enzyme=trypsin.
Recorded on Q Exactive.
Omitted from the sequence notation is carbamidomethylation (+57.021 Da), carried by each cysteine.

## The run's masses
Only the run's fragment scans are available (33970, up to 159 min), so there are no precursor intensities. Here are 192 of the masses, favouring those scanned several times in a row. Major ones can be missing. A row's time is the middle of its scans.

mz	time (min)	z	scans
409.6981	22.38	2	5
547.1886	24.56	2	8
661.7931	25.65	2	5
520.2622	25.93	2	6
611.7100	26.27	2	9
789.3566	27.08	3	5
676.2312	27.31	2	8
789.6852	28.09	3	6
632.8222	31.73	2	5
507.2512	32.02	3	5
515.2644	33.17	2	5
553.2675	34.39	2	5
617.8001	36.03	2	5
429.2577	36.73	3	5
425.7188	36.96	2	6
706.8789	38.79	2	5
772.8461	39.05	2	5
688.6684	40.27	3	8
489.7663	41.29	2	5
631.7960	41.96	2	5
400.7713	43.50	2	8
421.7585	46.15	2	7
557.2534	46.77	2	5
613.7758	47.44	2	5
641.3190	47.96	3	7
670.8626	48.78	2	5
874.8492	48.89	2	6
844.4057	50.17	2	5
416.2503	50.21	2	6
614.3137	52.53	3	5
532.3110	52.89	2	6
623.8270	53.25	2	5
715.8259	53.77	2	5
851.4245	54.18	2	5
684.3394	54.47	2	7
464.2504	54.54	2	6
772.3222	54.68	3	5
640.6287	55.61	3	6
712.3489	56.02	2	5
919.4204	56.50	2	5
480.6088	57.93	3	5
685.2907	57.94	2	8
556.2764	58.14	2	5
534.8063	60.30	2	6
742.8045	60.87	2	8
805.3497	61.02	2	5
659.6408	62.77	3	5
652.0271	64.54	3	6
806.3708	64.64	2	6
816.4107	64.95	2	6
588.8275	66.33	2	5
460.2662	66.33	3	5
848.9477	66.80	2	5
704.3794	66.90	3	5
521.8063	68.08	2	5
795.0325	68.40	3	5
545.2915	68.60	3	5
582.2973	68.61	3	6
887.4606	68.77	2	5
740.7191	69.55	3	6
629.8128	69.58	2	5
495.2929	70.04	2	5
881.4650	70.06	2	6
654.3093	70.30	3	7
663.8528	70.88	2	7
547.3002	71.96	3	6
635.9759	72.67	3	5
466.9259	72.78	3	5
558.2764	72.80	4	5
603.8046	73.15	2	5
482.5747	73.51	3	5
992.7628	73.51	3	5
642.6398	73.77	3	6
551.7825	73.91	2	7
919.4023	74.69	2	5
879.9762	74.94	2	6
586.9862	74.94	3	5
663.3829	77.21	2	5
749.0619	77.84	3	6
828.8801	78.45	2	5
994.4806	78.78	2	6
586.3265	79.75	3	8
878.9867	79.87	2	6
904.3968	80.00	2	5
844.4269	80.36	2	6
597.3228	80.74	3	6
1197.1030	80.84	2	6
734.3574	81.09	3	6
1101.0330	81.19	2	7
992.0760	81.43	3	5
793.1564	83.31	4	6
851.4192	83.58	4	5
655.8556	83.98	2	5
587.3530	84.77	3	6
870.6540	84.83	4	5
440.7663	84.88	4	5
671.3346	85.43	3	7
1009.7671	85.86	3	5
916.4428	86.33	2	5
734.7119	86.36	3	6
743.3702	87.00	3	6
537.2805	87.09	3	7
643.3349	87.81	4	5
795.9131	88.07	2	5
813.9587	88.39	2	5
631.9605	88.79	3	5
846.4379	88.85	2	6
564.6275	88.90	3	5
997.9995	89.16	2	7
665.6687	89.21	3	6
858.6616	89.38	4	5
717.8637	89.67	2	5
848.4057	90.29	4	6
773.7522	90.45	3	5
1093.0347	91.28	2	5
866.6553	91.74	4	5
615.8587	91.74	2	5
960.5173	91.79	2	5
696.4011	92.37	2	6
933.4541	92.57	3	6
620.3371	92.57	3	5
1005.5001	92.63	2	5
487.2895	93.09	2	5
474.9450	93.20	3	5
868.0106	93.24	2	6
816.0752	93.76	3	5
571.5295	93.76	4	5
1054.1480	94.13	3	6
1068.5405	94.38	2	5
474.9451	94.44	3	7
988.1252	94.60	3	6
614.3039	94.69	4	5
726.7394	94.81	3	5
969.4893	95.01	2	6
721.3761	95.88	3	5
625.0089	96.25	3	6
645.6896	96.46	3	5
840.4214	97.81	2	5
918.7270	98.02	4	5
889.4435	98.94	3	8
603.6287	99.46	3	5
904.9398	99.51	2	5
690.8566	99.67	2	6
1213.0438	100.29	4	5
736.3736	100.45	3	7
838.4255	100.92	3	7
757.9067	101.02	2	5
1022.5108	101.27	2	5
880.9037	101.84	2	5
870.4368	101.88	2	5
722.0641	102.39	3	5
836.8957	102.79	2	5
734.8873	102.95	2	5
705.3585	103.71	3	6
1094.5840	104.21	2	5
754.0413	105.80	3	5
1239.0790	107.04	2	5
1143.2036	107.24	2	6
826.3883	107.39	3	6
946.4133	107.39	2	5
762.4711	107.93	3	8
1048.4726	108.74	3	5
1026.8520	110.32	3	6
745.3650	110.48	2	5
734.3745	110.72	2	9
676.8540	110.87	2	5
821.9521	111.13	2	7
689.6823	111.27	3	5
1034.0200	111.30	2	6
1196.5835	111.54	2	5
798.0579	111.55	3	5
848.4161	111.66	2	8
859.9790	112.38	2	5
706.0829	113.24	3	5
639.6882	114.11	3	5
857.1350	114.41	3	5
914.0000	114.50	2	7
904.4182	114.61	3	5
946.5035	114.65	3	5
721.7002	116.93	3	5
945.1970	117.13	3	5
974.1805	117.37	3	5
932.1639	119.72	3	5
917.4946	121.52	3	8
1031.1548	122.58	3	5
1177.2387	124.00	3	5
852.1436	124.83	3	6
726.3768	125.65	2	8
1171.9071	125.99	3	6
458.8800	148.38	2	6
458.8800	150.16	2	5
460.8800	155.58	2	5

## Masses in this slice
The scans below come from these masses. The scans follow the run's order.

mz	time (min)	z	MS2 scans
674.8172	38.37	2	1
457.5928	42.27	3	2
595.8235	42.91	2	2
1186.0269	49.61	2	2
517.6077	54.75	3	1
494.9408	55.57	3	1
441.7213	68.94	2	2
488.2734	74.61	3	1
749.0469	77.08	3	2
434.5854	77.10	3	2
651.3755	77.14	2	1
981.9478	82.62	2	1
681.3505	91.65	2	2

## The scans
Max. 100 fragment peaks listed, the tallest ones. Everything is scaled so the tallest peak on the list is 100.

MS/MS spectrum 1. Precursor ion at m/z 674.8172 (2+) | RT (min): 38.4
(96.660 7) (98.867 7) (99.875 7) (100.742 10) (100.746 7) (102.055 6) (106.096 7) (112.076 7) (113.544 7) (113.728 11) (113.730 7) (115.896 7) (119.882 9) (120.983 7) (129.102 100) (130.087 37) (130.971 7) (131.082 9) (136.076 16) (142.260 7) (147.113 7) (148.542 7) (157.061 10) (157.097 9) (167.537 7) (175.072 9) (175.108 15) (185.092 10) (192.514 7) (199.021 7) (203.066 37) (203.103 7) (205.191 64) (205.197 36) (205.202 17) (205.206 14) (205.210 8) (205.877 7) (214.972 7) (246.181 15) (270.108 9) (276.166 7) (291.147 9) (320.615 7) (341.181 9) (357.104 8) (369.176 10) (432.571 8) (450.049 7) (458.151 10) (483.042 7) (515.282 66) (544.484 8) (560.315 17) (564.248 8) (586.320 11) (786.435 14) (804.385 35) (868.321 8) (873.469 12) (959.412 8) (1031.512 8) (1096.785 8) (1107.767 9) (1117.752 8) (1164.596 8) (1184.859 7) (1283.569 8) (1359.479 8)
Candidate peptides: no peptide assigned

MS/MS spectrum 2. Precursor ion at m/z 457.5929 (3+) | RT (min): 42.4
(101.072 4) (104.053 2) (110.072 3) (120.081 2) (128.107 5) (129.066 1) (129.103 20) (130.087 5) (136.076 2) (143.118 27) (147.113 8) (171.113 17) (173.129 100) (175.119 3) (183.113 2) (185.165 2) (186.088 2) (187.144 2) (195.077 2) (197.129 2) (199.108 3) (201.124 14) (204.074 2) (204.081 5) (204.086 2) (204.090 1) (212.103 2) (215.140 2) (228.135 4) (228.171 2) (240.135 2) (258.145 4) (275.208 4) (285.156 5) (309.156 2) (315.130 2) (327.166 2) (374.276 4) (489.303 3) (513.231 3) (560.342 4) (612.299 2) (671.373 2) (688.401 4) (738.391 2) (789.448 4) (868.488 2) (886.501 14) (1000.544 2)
Candidate peptides:
1) SLGLNPTQADVKK (0.99)
Marked peaks: 147.113 y1, 275.208 y2, 374.276 y3, 489.303 y4, 560.342 y5, 688.401 y6, 789.448 y7, 886.501 y8, 1000.544 y9, 201.124 b2, 258.145 b3, 129.103 y1-H2O, 130.087 y1-NH3, 671.373 y6-NH3, 868.488 y8-H2O, 183.113 b2-H2O, 240.135 b3-H2O, 173.129 a2, 143.118 internal-LG-CO, 171.113 internal-LG, 199.108 internal-PT, 212.103 internal-NP, 228.135 internal-LN, 228.171 internal-VK, 285.156 internal-GLN, 309.156 internal-PTQ-H2O, 315.130 internal-QAD, 327.166 internal-PTQ, 513.231 internal-PTQAD, 612.299 internal-PTQADV, 101.072 imm(Q)

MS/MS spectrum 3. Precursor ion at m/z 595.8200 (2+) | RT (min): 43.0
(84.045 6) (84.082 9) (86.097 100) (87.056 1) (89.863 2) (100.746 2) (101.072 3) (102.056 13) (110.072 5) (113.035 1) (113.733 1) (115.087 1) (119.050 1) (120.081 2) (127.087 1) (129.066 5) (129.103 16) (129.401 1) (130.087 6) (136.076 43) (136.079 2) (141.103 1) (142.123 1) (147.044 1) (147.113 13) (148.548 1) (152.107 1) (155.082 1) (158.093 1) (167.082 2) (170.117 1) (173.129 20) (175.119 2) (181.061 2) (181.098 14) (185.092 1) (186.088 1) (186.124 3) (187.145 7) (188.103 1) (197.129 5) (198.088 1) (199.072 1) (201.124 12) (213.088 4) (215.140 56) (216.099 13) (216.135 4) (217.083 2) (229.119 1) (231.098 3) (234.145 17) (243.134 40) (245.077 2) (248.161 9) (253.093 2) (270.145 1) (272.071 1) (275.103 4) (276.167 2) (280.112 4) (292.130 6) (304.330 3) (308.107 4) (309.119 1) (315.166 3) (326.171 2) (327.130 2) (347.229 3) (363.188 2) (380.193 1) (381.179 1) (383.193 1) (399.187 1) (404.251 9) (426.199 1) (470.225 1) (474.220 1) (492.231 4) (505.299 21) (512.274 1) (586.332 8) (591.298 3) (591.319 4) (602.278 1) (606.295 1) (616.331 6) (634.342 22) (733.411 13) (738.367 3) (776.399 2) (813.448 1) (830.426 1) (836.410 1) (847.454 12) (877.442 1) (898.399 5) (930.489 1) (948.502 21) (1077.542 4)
Candidate peptides:
1) LETNVETGLSK (0.99)
Marked peaks: 147.113 y1, 234.145 y2, 347.229 y3, 404.251 y4, 505.299 y5, 634.342 y6, 733.411 y7, 847.454 y8, 948.502 y9, 1077.542 y10, 243.134 b2, 129.103 y1-H2O, 130.087 y1-NH3, 216.135 y2-H2O, 616.331 y6-H2O, 830.426 y8-NH3, 930.489 y9-H2O, 326.171 b3-H2O, 215.140 a2, 188.103 internal-TN-CO, 198.088 internal-TN-H2O, 213.088 internal-ET-H2O, 216.099 internal-TN, 229.119 internal-VE, 231.098 internal-ET, 315.166 internal-TNV, 84.045 imm(E-H2O), 84.082 imm(K-NH3), 86.097 imm(L/I), 87.056 imm(N), 102.056 imm(E)
Probable co-eluting peptide: TVLTNAPIM(+15.99)SK [z=2] - 201.124 b2, 381.179 y3, 591.319 y5, 776.399 y7, 877.442 y8

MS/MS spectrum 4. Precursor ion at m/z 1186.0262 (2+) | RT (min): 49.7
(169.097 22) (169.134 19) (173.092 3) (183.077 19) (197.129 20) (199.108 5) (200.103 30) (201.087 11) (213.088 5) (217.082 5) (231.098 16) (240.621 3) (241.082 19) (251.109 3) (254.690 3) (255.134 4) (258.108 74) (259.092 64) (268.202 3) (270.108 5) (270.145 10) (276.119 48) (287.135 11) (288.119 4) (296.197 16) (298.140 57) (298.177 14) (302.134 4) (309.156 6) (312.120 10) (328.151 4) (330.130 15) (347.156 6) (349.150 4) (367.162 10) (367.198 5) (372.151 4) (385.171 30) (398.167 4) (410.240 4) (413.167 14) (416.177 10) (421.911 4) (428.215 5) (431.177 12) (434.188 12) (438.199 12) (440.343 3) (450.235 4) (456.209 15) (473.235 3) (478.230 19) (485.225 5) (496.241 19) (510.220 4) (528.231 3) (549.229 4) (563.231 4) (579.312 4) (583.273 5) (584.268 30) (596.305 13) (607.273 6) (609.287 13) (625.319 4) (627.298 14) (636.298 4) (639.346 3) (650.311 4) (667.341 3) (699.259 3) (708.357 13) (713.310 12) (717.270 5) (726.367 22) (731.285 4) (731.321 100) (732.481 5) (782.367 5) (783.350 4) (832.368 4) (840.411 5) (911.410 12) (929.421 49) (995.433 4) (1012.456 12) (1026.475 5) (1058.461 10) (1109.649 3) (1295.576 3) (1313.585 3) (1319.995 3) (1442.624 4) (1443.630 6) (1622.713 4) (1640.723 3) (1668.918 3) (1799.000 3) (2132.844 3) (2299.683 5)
Candidate peptides:
1) EAETPVVNGEASEEPTPAESAQE (0.75)
Marked peaks: 276.119 y2, 347.156 y3, 434.188 y4, 563.231 y5, 731.321 y7, 832.368 y8, 929.421 y9, 1058.461 y10, 201.087 b2, 330.130 b3, 431.177 b4, 528.231 b5, 627.298 b6, 726.367 b7, 840.411 b8, 1026.475 b10, 1313.585 b13, 1442.624 b14, 1640.723 b16, 258.108 y2-H2O, 259.092 y2-NH3, 416.177 y4-H2O, 713.310 y7-H2O, 911.410 y9-H2O, 183.077 b2-H2O, 312.120 b3-H2O, 413.167 b4-H2O, 510.220 b5-H2O, 609.287 b6-H2O, 708.357 b7-H2O, 1295.576 b13-H2O, 1622.713 b16-H2O, 173.092 a2, 302.134 a3, 169.097 internal-PA, 169.134 internal-PV-CO, 197.129 internal-PV, 199.108 internal-TP, 200.103 internal-AQ, 213.088 internal-ET-H2O, 217.082 internal-SE, 231.098 internal-ET, 270.108 internal-EAS-H2O, 270.145 internal-TPA, 287.135 internal-SAQ, 288.119 internal-EAS, 296.197 internal-PVV, 298.140 internal-PAE, 298.177 internal-TPV, 328.151 internal-ETP, 367.198 internal-PTPA, 372.151 internal-NGEA, 385.171 internal-PAES, 410.240 internal-PVVN, 456.209 internal-PAESA, 496.241 internal-PTPAE, 583.273 internal-PTPAES, 584.268 internal-PAESAQ, 596.305 internal-PVVNGE, 1443.630 b14 M+1

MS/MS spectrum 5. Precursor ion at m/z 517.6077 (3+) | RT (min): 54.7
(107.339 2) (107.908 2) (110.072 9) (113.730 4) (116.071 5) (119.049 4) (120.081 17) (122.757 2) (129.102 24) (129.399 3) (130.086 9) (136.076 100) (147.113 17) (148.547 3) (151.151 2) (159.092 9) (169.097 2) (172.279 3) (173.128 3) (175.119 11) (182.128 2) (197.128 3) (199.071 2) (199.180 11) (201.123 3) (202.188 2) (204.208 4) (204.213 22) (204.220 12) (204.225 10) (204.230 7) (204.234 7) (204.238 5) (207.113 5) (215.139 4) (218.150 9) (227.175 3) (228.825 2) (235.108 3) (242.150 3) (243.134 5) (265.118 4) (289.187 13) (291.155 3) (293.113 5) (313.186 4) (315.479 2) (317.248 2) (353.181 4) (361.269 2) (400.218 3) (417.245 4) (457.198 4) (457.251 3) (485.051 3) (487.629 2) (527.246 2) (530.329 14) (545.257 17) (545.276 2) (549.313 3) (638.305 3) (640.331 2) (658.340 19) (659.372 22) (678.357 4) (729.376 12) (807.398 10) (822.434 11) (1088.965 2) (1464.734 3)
Candidate peptides:
1) KAESELAYELQAAK (0.99)
Marked peaks: 147.113 y1, 218.150 y2, 289.187 y3, 417.245 y4, 530.329 y5, 659.372 y6, 822.434 y7, 545.257 b5, 658.340 b6, 729.376 b7, 129.102 y1-H2O, 130.086 y1-NH3, 201.123 y2-NH3, 400.218 y4-NH3, 182.128 b2-H2O, 527.246 b5-H2O, 640.331 b6-H2O, 207.113 internal-AY-CO, 215.139 internal-EL-CO, 235.108 internal-AY, 242.150 internal-LQ, 243.134 internal-EL, 265.118 internal-YE-CO, 293.113 internal-YE, 313.186 internal-LQA, 136.076 imm(Y)

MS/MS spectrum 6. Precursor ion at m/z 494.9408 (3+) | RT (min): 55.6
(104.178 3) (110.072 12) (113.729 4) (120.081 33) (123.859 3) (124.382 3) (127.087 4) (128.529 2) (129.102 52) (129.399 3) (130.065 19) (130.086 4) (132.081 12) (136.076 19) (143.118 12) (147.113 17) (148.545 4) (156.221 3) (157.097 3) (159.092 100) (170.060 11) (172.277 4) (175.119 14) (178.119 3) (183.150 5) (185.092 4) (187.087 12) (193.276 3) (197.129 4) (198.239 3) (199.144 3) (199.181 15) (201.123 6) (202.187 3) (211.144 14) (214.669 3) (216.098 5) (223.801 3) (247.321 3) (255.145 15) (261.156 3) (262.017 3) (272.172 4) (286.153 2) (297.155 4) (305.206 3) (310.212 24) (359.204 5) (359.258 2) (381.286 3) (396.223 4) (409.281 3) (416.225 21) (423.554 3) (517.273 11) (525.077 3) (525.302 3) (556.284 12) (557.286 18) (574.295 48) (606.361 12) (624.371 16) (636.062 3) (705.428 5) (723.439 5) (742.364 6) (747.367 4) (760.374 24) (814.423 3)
Candidate peptides:
1) EGKPLVVWGTGSPR (0.99)
Marked peaks: 175.119 y1, 272.172 y2, 359.204 y3, 416.225 y4, 517.273 y5, 574.295 y6, 760.374 y7, 525.302 b5, 624.371 b6, 723.439 b7, 255.145 y2-NH3, 556.284 y6-H2O, 742.364 y7-H2O, 297.155 b3-H2O, 606.361 b6-H2O, 705.428 b7-H2O, 157.097 internal-SP-CO, 183.150 internal-PL-CO, 185.092 internal-SP, 199.144 internal-VV, 211.144 internal-PL, 216.098 internal-GTG, 286.153 internal-VW, 310.212 internal-PLV, 409.281 internal-PLVV, 159.092 imm(W)

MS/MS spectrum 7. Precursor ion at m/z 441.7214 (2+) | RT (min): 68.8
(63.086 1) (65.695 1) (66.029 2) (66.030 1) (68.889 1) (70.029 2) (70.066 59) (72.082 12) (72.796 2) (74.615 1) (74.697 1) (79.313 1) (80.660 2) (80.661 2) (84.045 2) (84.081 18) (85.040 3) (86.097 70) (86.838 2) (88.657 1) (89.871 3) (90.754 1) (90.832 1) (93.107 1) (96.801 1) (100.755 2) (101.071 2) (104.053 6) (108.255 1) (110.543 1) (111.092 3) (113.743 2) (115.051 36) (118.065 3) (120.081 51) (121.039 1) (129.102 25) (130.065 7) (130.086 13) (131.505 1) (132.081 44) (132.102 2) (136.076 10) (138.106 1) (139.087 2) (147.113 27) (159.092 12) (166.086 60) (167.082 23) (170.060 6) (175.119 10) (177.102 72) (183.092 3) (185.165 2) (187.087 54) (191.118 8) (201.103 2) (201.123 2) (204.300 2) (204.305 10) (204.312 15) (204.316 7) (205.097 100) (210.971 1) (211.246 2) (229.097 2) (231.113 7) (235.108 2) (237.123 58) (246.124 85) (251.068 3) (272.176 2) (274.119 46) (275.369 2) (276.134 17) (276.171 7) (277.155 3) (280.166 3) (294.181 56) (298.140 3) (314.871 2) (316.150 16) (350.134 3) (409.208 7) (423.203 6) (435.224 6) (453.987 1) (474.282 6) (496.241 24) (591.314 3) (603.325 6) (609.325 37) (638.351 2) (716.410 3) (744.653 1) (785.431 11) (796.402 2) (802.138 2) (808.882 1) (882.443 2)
Candidate peptides:
1) SWISDFK (0.85)
Marked peaks: 147.113 y1, 294.181 y2, 409.208 y3, 496.241 y4, 609.325 y5, 274.119 b2, 129.102 y1-H2O, 130.086 y1-NH3, 276.171 y2-H2O, 277.155 y2-NH3, 591.314 y5-H2O, 246.124 a2, 298.140 internal-ISD-H2O, 316.150 internal-ISD, 350.134 internal-SDF, 84.081 imm(K-NH3), 86.097 imm(L/I), 120.081 imm(F), 159.092 imm(W)

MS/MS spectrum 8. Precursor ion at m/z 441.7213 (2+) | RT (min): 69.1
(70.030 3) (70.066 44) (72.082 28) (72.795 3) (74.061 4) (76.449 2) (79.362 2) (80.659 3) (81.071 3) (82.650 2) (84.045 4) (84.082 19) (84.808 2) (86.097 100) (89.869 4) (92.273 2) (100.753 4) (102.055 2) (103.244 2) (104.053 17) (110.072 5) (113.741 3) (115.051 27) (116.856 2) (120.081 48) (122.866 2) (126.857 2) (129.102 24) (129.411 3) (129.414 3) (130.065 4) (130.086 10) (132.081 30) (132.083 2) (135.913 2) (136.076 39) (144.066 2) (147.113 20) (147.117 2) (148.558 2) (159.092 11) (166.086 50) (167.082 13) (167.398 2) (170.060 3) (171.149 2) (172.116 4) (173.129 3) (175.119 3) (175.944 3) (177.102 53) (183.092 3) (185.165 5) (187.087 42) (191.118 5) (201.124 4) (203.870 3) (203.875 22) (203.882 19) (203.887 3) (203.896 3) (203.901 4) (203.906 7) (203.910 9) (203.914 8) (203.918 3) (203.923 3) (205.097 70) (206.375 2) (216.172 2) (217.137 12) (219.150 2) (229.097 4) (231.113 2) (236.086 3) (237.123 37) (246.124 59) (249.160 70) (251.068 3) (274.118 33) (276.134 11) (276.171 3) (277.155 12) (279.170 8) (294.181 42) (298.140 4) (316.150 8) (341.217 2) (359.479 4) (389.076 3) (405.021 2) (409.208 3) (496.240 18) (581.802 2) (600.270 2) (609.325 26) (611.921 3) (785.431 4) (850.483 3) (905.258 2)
Same precursor as scan 7 and at about the same time. Recurring here: that scan's b2, y1, y2, y3, y4 and y5.
Candidate peptides:
1) SWISDFK (0.85)
Marked peaks: 147.113 y1, 294.181 y2, 409.208 y3, 496.240 y4, 609.325 y5, 274.118 b2, 129.102 y1-H2O, 130.086 y1-NH3, 276.171 y2-H2O, 277.155 y2-NH3, 246.124 a2, 298.140 internal-ISD-H2O, 316.150 internal-ISD, 84.082 imm(K-NH3), 86.097 imm(L/I), 120.081 imm(F), 159.092 imm(W)

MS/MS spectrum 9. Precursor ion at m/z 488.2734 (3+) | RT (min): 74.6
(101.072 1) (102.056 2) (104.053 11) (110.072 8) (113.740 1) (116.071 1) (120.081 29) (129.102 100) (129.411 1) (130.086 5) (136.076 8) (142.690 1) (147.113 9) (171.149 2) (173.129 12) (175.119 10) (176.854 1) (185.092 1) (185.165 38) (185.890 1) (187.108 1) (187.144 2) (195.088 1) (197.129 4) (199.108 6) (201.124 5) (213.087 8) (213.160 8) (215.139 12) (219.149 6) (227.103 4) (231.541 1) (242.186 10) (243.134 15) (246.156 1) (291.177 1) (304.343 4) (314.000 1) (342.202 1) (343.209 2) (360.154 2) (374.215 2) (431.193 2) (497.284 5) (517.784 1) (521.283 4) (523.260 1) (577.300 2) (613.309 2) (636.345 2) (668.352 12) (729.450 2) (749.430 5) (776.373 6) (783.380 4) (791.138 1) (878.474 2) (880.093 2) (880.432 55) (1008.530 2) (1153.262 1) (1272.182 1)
Candidate peptides:
1) VLELKPDFFQAR (0.99)
Marked peaks: 175.119 y1, 246.156 y2, 374.215 y3, 521.283 y4, 668.352 y5, 783.380 y6, 880.432 y7, 1008.530 y8, 213.160 b2, 342.202 b3, 185.165 a2, 360.154 internal-PDF, 101.072 imm(Q), 102.056 imm(E), 120.081 imm(F)

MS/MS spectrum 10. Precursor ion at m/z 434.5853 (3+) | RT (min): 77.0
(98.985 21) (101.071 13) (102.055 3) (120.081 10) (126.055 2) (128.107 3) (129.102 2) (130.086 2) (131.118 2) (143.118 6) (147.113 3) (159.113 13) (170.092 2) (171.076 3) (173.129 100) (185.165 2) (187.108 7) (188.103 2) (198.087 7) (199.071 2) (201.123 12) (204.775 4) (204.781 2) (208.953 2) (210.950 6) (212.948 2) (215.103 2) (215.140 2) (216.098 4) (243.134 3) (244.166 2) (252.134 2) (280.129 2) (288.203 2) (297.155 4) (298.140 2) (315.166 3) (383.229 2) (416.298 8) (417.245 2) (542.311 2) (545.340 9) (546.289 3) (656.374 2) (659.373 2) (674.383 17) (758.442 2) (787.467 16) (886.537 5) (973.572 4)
Candidate peptides:
1) SQVTDLLKELR (0.90)
2) LSQSLVELEKR (0.05)
Different peptides fit this precursor.
Marked peaks (first sequence): 288.203 y2, 417.245 y3, 545.340 y4, 886.537 y7, 216.098 b2, 315.166 b3, 198.087 b2-H2O, 199.071 b2-NH3, 297.155 b3-H2O, 298.140 b3-NH3, 188.103 a2, 101.071 imm(Q), 102.055 imm(E)

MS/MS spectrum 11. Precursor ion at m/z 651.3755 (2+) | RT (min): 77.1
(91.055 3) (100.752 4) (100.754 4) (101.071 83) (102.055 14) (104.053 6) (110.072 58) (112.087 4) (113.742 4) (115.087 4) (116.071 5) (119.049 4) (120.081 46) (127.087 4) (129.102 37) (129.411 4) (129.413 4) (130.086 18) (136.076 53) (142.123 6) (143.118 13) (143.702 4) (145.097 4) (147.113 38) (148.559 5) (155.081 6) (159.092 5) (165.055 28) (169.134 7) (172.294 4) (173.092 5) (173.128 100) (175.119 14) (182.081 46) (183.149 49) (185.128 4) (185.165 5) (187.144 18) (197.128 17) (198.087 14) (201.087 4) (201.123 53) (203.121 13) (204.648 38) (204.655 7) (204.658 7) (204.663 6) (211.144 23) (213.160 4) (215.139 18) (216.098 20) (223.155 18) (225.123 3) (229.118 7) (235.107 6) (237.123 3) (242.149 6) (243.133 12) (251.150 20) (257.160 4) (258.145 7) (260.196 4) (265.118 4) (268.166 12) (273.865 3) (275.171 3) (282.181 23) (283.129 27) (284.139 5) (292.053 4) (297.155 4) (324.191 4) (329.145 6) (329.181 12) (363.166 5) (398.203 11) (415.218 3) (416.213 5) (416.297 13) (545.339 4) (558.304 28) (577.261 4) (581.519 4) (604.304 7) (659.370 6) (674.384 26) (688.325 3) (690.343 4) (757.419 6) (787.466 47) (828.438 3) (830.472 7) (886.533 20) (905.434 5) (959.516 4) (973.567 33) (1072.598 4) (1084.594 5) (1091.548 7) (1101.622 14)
Candidate peptides:
1) LSQSLVELEKR (0.90)
2) LSQSVLELEKR (0.05)
Two adjacent residues could be the other way round.
Marked peaks (first sequence): 175.119 y1, 545.339 y4, 674.384 y5, 886.533 y7, 973.567 y8, 1101.622 y9, 201.123 b2, 329.181 b3, 416.213 b4, 1084.594 y9-NH3, 398.203 b4-H2O, 173.128 a2, 101.071 imm(Q), 102.055 imm(E), 112.087 imm(R-NH3)

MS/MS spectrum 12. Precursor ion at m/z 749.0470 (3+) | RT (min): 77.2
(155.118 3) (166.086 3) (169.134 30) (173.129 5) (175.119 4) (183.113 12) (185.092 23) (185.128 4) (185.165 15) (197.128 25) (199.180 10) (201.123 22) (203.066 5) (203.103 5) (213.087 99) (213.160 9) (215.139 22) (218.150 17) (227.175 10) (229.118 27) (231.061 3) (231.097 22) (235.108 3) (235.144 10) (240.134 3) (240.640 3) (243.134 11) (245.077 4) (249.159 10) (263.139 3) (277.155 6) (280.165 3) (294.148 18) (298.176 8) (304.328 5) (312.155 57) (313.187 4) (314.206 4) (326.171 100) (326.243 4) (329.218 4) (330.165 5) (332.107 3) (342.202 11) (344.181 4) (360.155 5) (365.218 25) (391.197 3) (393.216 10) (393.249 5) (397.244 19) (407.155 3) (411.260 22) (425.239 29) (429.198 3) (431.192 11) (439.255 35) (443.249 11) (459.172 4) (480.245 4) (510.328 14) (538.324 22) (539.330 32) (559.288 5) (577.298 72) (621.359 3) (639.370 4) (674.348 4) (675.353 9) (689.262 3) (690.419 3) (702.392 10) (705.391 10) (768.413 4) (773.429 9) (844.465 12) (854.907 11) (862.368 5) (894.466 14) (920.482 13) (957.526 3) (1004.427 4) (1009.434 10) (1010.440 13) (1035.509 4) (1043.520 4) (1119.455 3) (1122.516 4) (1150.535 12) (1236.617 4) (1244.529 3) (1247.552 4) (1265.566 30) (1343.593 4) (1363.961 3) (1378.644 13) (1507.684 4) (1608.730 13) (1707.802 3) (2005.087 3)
Candidate peptides:
1) VPDLIVTEIDDDSQKPDFAK (0.99)
Marked peaks: 218.150 y2, 365.218 y3, 183.113 y3(2+), 480.245 y4, 577.298 y5, 705.391 y6, 920.482 y8, 1035.509 y9, 1150.535 y10, 1265.566 y11, 1378.644 y12, 1507.684 y13, 1608.730 y14, 1707.802 y15, 197.128 b2, 312.155 b3, 425.239 b4, 538.324 b5, 201.123 y2-NH3, 559.288 y5-H2O, 1247.552 y11-H2O, 294.148 b3-H2O, 169.134 a2, 397.244 a4, 510.328 a5, 314.206 internal-IVT, 326.171 internal-PDL, 326.243 internal-LIV, 330.165 internal-VTE, 342.202 internal-DLI, 344.181 internal-TEI, 360.155 internal-PDF, 431.192 internal-PDFA, 439.255 internal-PDLI, 443.249 internal-IVTE, 459.172 internal-IDDD, 639.370 internal-PDLIVT

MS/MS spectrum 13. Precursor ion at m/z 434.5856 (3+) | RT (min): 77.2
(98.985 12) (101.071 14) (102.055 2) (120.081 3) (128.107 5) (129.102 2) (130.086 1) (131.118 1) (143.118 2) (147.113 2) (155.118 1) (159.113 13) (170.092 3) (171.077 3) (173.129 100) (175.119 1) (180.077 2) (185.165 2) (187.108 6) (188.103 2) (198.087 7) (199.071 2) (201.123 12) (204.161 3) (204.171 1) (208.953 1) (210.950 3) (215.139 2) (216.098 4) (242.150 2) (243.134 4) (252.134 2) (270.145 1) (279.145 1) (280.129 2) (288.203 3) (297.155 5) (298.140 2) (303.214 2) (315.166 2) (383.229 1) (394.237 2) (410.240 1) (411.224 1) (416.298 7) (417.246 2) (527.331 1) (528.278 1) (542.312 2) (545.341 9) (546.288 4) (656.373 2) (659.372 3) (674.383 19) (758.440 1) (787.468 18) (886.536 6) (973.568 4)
Same neutral mass as scan 11, at another charge and at about the same time. The peaks in common include scan 11's b2, y1, y4, y5, y7 and y8.
Candidate peptides:
1) LSQSLVELEKR (0.75)
2) LSQSVLELEKR (0.15)
3) SQVTDLLKELR (0.05)
Marked peaks (first sequence): 175.119 y1, 303.214 y2, 545.341 y4, 674.383 y5, 886.536 y7, 973.568 y8, 201.123 b2, 527.331 y4-H2O, 656.373 y5-H2O, 542.312 y9-H2O(2+), 173.129 a2, 188.103 internal-SQ-CO, 198.087 internal-SQ-H2O, 215.139 internal-EL-CO, 216.098 internal-SQ, 243.134 internal-EL, 101.071 imm(Q), 102.055 imm(E)

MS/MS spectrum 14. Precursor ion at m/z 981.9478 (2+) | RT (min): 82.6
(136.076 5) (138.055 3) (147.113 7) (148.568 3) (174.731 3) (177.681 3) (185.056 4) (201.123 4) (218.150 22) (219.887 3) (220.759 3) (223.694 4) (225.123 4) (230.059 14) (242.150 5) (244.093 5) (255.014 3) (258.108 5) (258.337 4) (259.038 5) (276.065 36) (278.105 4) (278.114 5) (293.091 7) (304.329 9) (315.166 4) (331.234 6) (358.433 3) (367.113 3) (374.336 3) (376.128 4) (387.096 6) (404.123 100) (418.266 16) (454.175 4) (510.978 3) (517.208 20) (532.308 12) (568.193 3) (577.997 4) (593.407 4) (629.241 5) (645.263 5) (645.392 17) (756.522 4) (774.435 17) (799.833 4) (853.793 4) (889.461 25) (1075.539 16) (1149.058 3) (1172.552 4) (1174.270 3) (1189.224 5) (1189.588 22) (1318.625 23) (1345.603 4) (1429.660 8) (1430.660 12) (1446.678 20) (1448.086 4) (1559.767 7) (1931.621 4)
Candidate peptides:
1) CDQLQENWDELNSLAK (0.99)
Marked peaks: 147.113 y1, 218.150 y2, 331.234 y3, 418.266 y4, 532.308 y5, 645.392 y6, 774.435 y7, 889.461 y8, 1075.539 y9, 1189.588 y10, 1318.625 y11, 1446.678 y12, 1559.767 y13, 276.065 b2, 404.123 b3, 517.208 b4, 645.263 b5, 201.123 y2-NH3, 1172.552 y10-NH3, 1429.660 y12-NH3, 387.096 b3-NH3, 376.128 a3, 242.150 internal-QL, 244.093 internal-DQ, 258.108 internal-QE, 315.166 internal-LNS, 1430.660 y12-NH3 M+1

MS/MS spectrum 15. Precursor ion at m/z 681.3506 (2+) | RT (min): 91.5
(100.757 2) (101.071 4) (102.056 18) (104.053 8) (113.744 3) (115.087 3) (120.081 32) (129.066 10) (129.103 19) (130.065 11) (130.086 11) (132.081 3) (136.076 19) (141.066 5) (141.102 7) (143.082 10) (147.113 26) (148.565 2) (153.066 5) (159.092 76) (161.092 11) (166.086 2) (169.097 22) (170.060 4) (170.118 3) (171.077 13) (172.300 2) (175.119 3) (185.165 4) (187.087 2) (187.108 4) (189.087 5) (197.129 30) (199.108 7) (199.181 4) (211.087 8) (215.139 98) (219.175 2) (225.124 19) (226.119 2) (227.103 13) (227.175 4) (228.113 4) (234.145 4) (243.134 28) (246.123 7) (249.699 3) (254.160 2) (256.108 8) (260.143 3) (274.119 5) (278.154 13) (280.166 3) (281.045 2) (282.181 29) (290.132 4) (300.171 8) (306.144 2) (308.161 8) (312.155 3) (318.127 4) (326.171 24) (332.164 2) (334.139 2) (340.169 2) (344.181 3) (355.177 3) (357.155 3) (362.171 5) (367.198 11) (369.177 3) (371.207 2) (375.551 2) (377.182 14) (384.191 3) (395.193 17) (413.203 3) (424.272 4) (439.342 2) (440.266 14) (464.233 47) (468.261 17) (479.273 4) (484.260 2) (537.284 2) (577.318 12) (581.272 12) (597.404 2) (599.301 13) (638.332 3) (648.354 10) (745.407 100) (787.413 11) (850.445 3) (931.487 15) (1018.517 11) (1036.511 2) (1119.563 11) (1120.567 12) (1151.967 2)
Candidate peptides:
1) ELTSWPAIWMK (0.99)
Marked peaks: 147.113 y1, 278.154 y2, 464.233 y3, 577.318 y4, 648.354 y5, 745.407 y6, 931.487 y7, 1018.517 y8, 1119.563 y9, 243.134 b2, 344.181 b3, 129.103 y1-H2O, 130.086 y1-NH3, 260.143 y2-H2O, 225.124 b2-H2O, 326.171 b3-H2O, 413.203 b4-H2O, 102.056 a1, 215.139 a2, 141.102 internal-PA-CO, 161.092 internal-TS-CO, 169.097 internal-PA, 171.077 internal-TS-H2O, 189.087 internal-TS, 246.123 internal-SW-CO, 256.108 internal-SW-H2O, 274.119 internal-SW, 282.181 internal-PAI, 290.132 internal-WM-CO, 300.171 internal-IW, 318.127 internal-WM, 355.177 internal-WPA, 371.207 internal-AIW, 468.261 internal-WPAI, 599.301 internal-PAIWM, 104.053 imm(M), 159.092 imm(W), 1120.567 y9 M+1

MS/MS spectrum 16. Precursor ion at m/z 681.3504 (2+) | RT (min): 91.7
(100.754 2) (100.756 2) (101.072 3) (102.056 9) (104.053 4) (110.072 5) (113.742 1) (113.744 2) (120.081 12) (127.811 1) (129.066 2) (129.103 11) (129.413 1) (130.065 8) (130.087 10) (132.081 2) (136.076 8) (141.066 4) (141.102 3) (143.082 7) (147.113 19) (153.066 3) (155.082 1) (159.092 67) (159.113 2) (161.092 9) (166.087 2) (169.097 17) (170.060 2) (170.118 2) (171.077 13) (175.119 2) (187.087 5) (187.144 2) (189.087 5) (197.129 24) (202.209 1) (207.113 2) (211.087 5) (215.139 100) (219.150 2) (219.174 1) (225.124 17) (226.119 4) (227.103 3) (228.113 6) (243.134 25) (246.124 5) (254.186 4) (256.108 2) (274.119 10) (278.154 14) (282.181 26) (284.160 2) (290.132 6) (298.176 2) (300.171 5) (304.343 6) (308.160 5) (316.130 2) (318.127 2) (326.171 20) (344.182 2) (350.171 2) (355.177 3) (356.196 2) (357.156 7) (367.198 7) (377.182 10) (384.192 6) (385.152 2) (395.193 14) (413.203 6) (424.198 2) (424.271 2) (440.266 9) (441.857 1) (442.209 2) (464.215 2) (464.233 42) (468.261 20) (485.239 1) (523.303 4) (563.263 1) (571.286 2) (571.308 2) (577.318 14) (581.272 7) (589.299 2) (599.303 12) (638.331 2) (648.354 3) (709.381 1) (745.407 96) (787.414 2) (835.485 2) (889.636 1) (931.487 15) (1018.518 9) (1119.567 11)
Same precursor as scan 15 and at about the same time. Recurring here: that scan's y2, y3, y4, y5, y6, y7, y8 and y9.
Candidate peptides:
1) ELTSWPAIWMK (0.99)
Marked peaks: 147.113 y1, 278.154 y2, 464.233 y3, 577.318 y4, 648.354 y5, 745.407 y6, 931.487 y7, 1018.518 y8, 1119.567 y9, 243.134 b2, 344.182 b3, 129.103 y1-H2O, 130.087 y1-NH3, 225.124 b2-H2O, 326.171 b3-H2O, 413.203 b4-H2O, 102.056 a1, 215.139 a2, 141.102 internal-PA-CO, 161.092 internal-TS-CO, 169.097 internal-PA, 171.077 internal-TS-H2O, 189.087 internal-TS, 246.124 internal-SW-CO, 256.108 internal-SW-H2O, 274.119 internal-SW, 282.181 internal-PAI, 290.132 internal-WM-CO, 300.171 internal-IW, 318.127 internal-WM, 355.177 internal-WPA, 442.209 internal-SWPA, 468.261 internal-WPAI, 599.303 internal-PAIWM, 104.053 imm(M), 159.092 imm(W)

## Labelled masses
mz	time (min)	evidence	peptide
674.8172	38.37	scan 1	unknown
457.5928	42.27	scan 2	SLGLNPTQADVKK
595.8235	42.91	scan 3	LETNVETGLSK
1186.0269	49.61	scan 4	EAETPVVNGEASEEPTPAESAQE (uncertain)
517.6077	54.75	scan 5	KAESELAYELQAAK
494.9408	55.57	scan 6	EGKPLVVWGTGSPR
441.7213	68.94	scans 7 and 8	SWISDFK
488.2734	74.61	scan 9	VLELKPDFFQAR
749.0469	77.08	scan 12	VPDLIVTEIDDDSQKPDFAK
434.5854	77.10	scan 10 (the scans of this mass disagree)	SQVTDLLKELR
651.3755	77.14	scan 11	LSQSLVELEKR
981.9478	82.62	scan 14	CDQLQENWDELNSLAK
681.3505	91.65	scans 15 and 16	ELTSWPAIWMK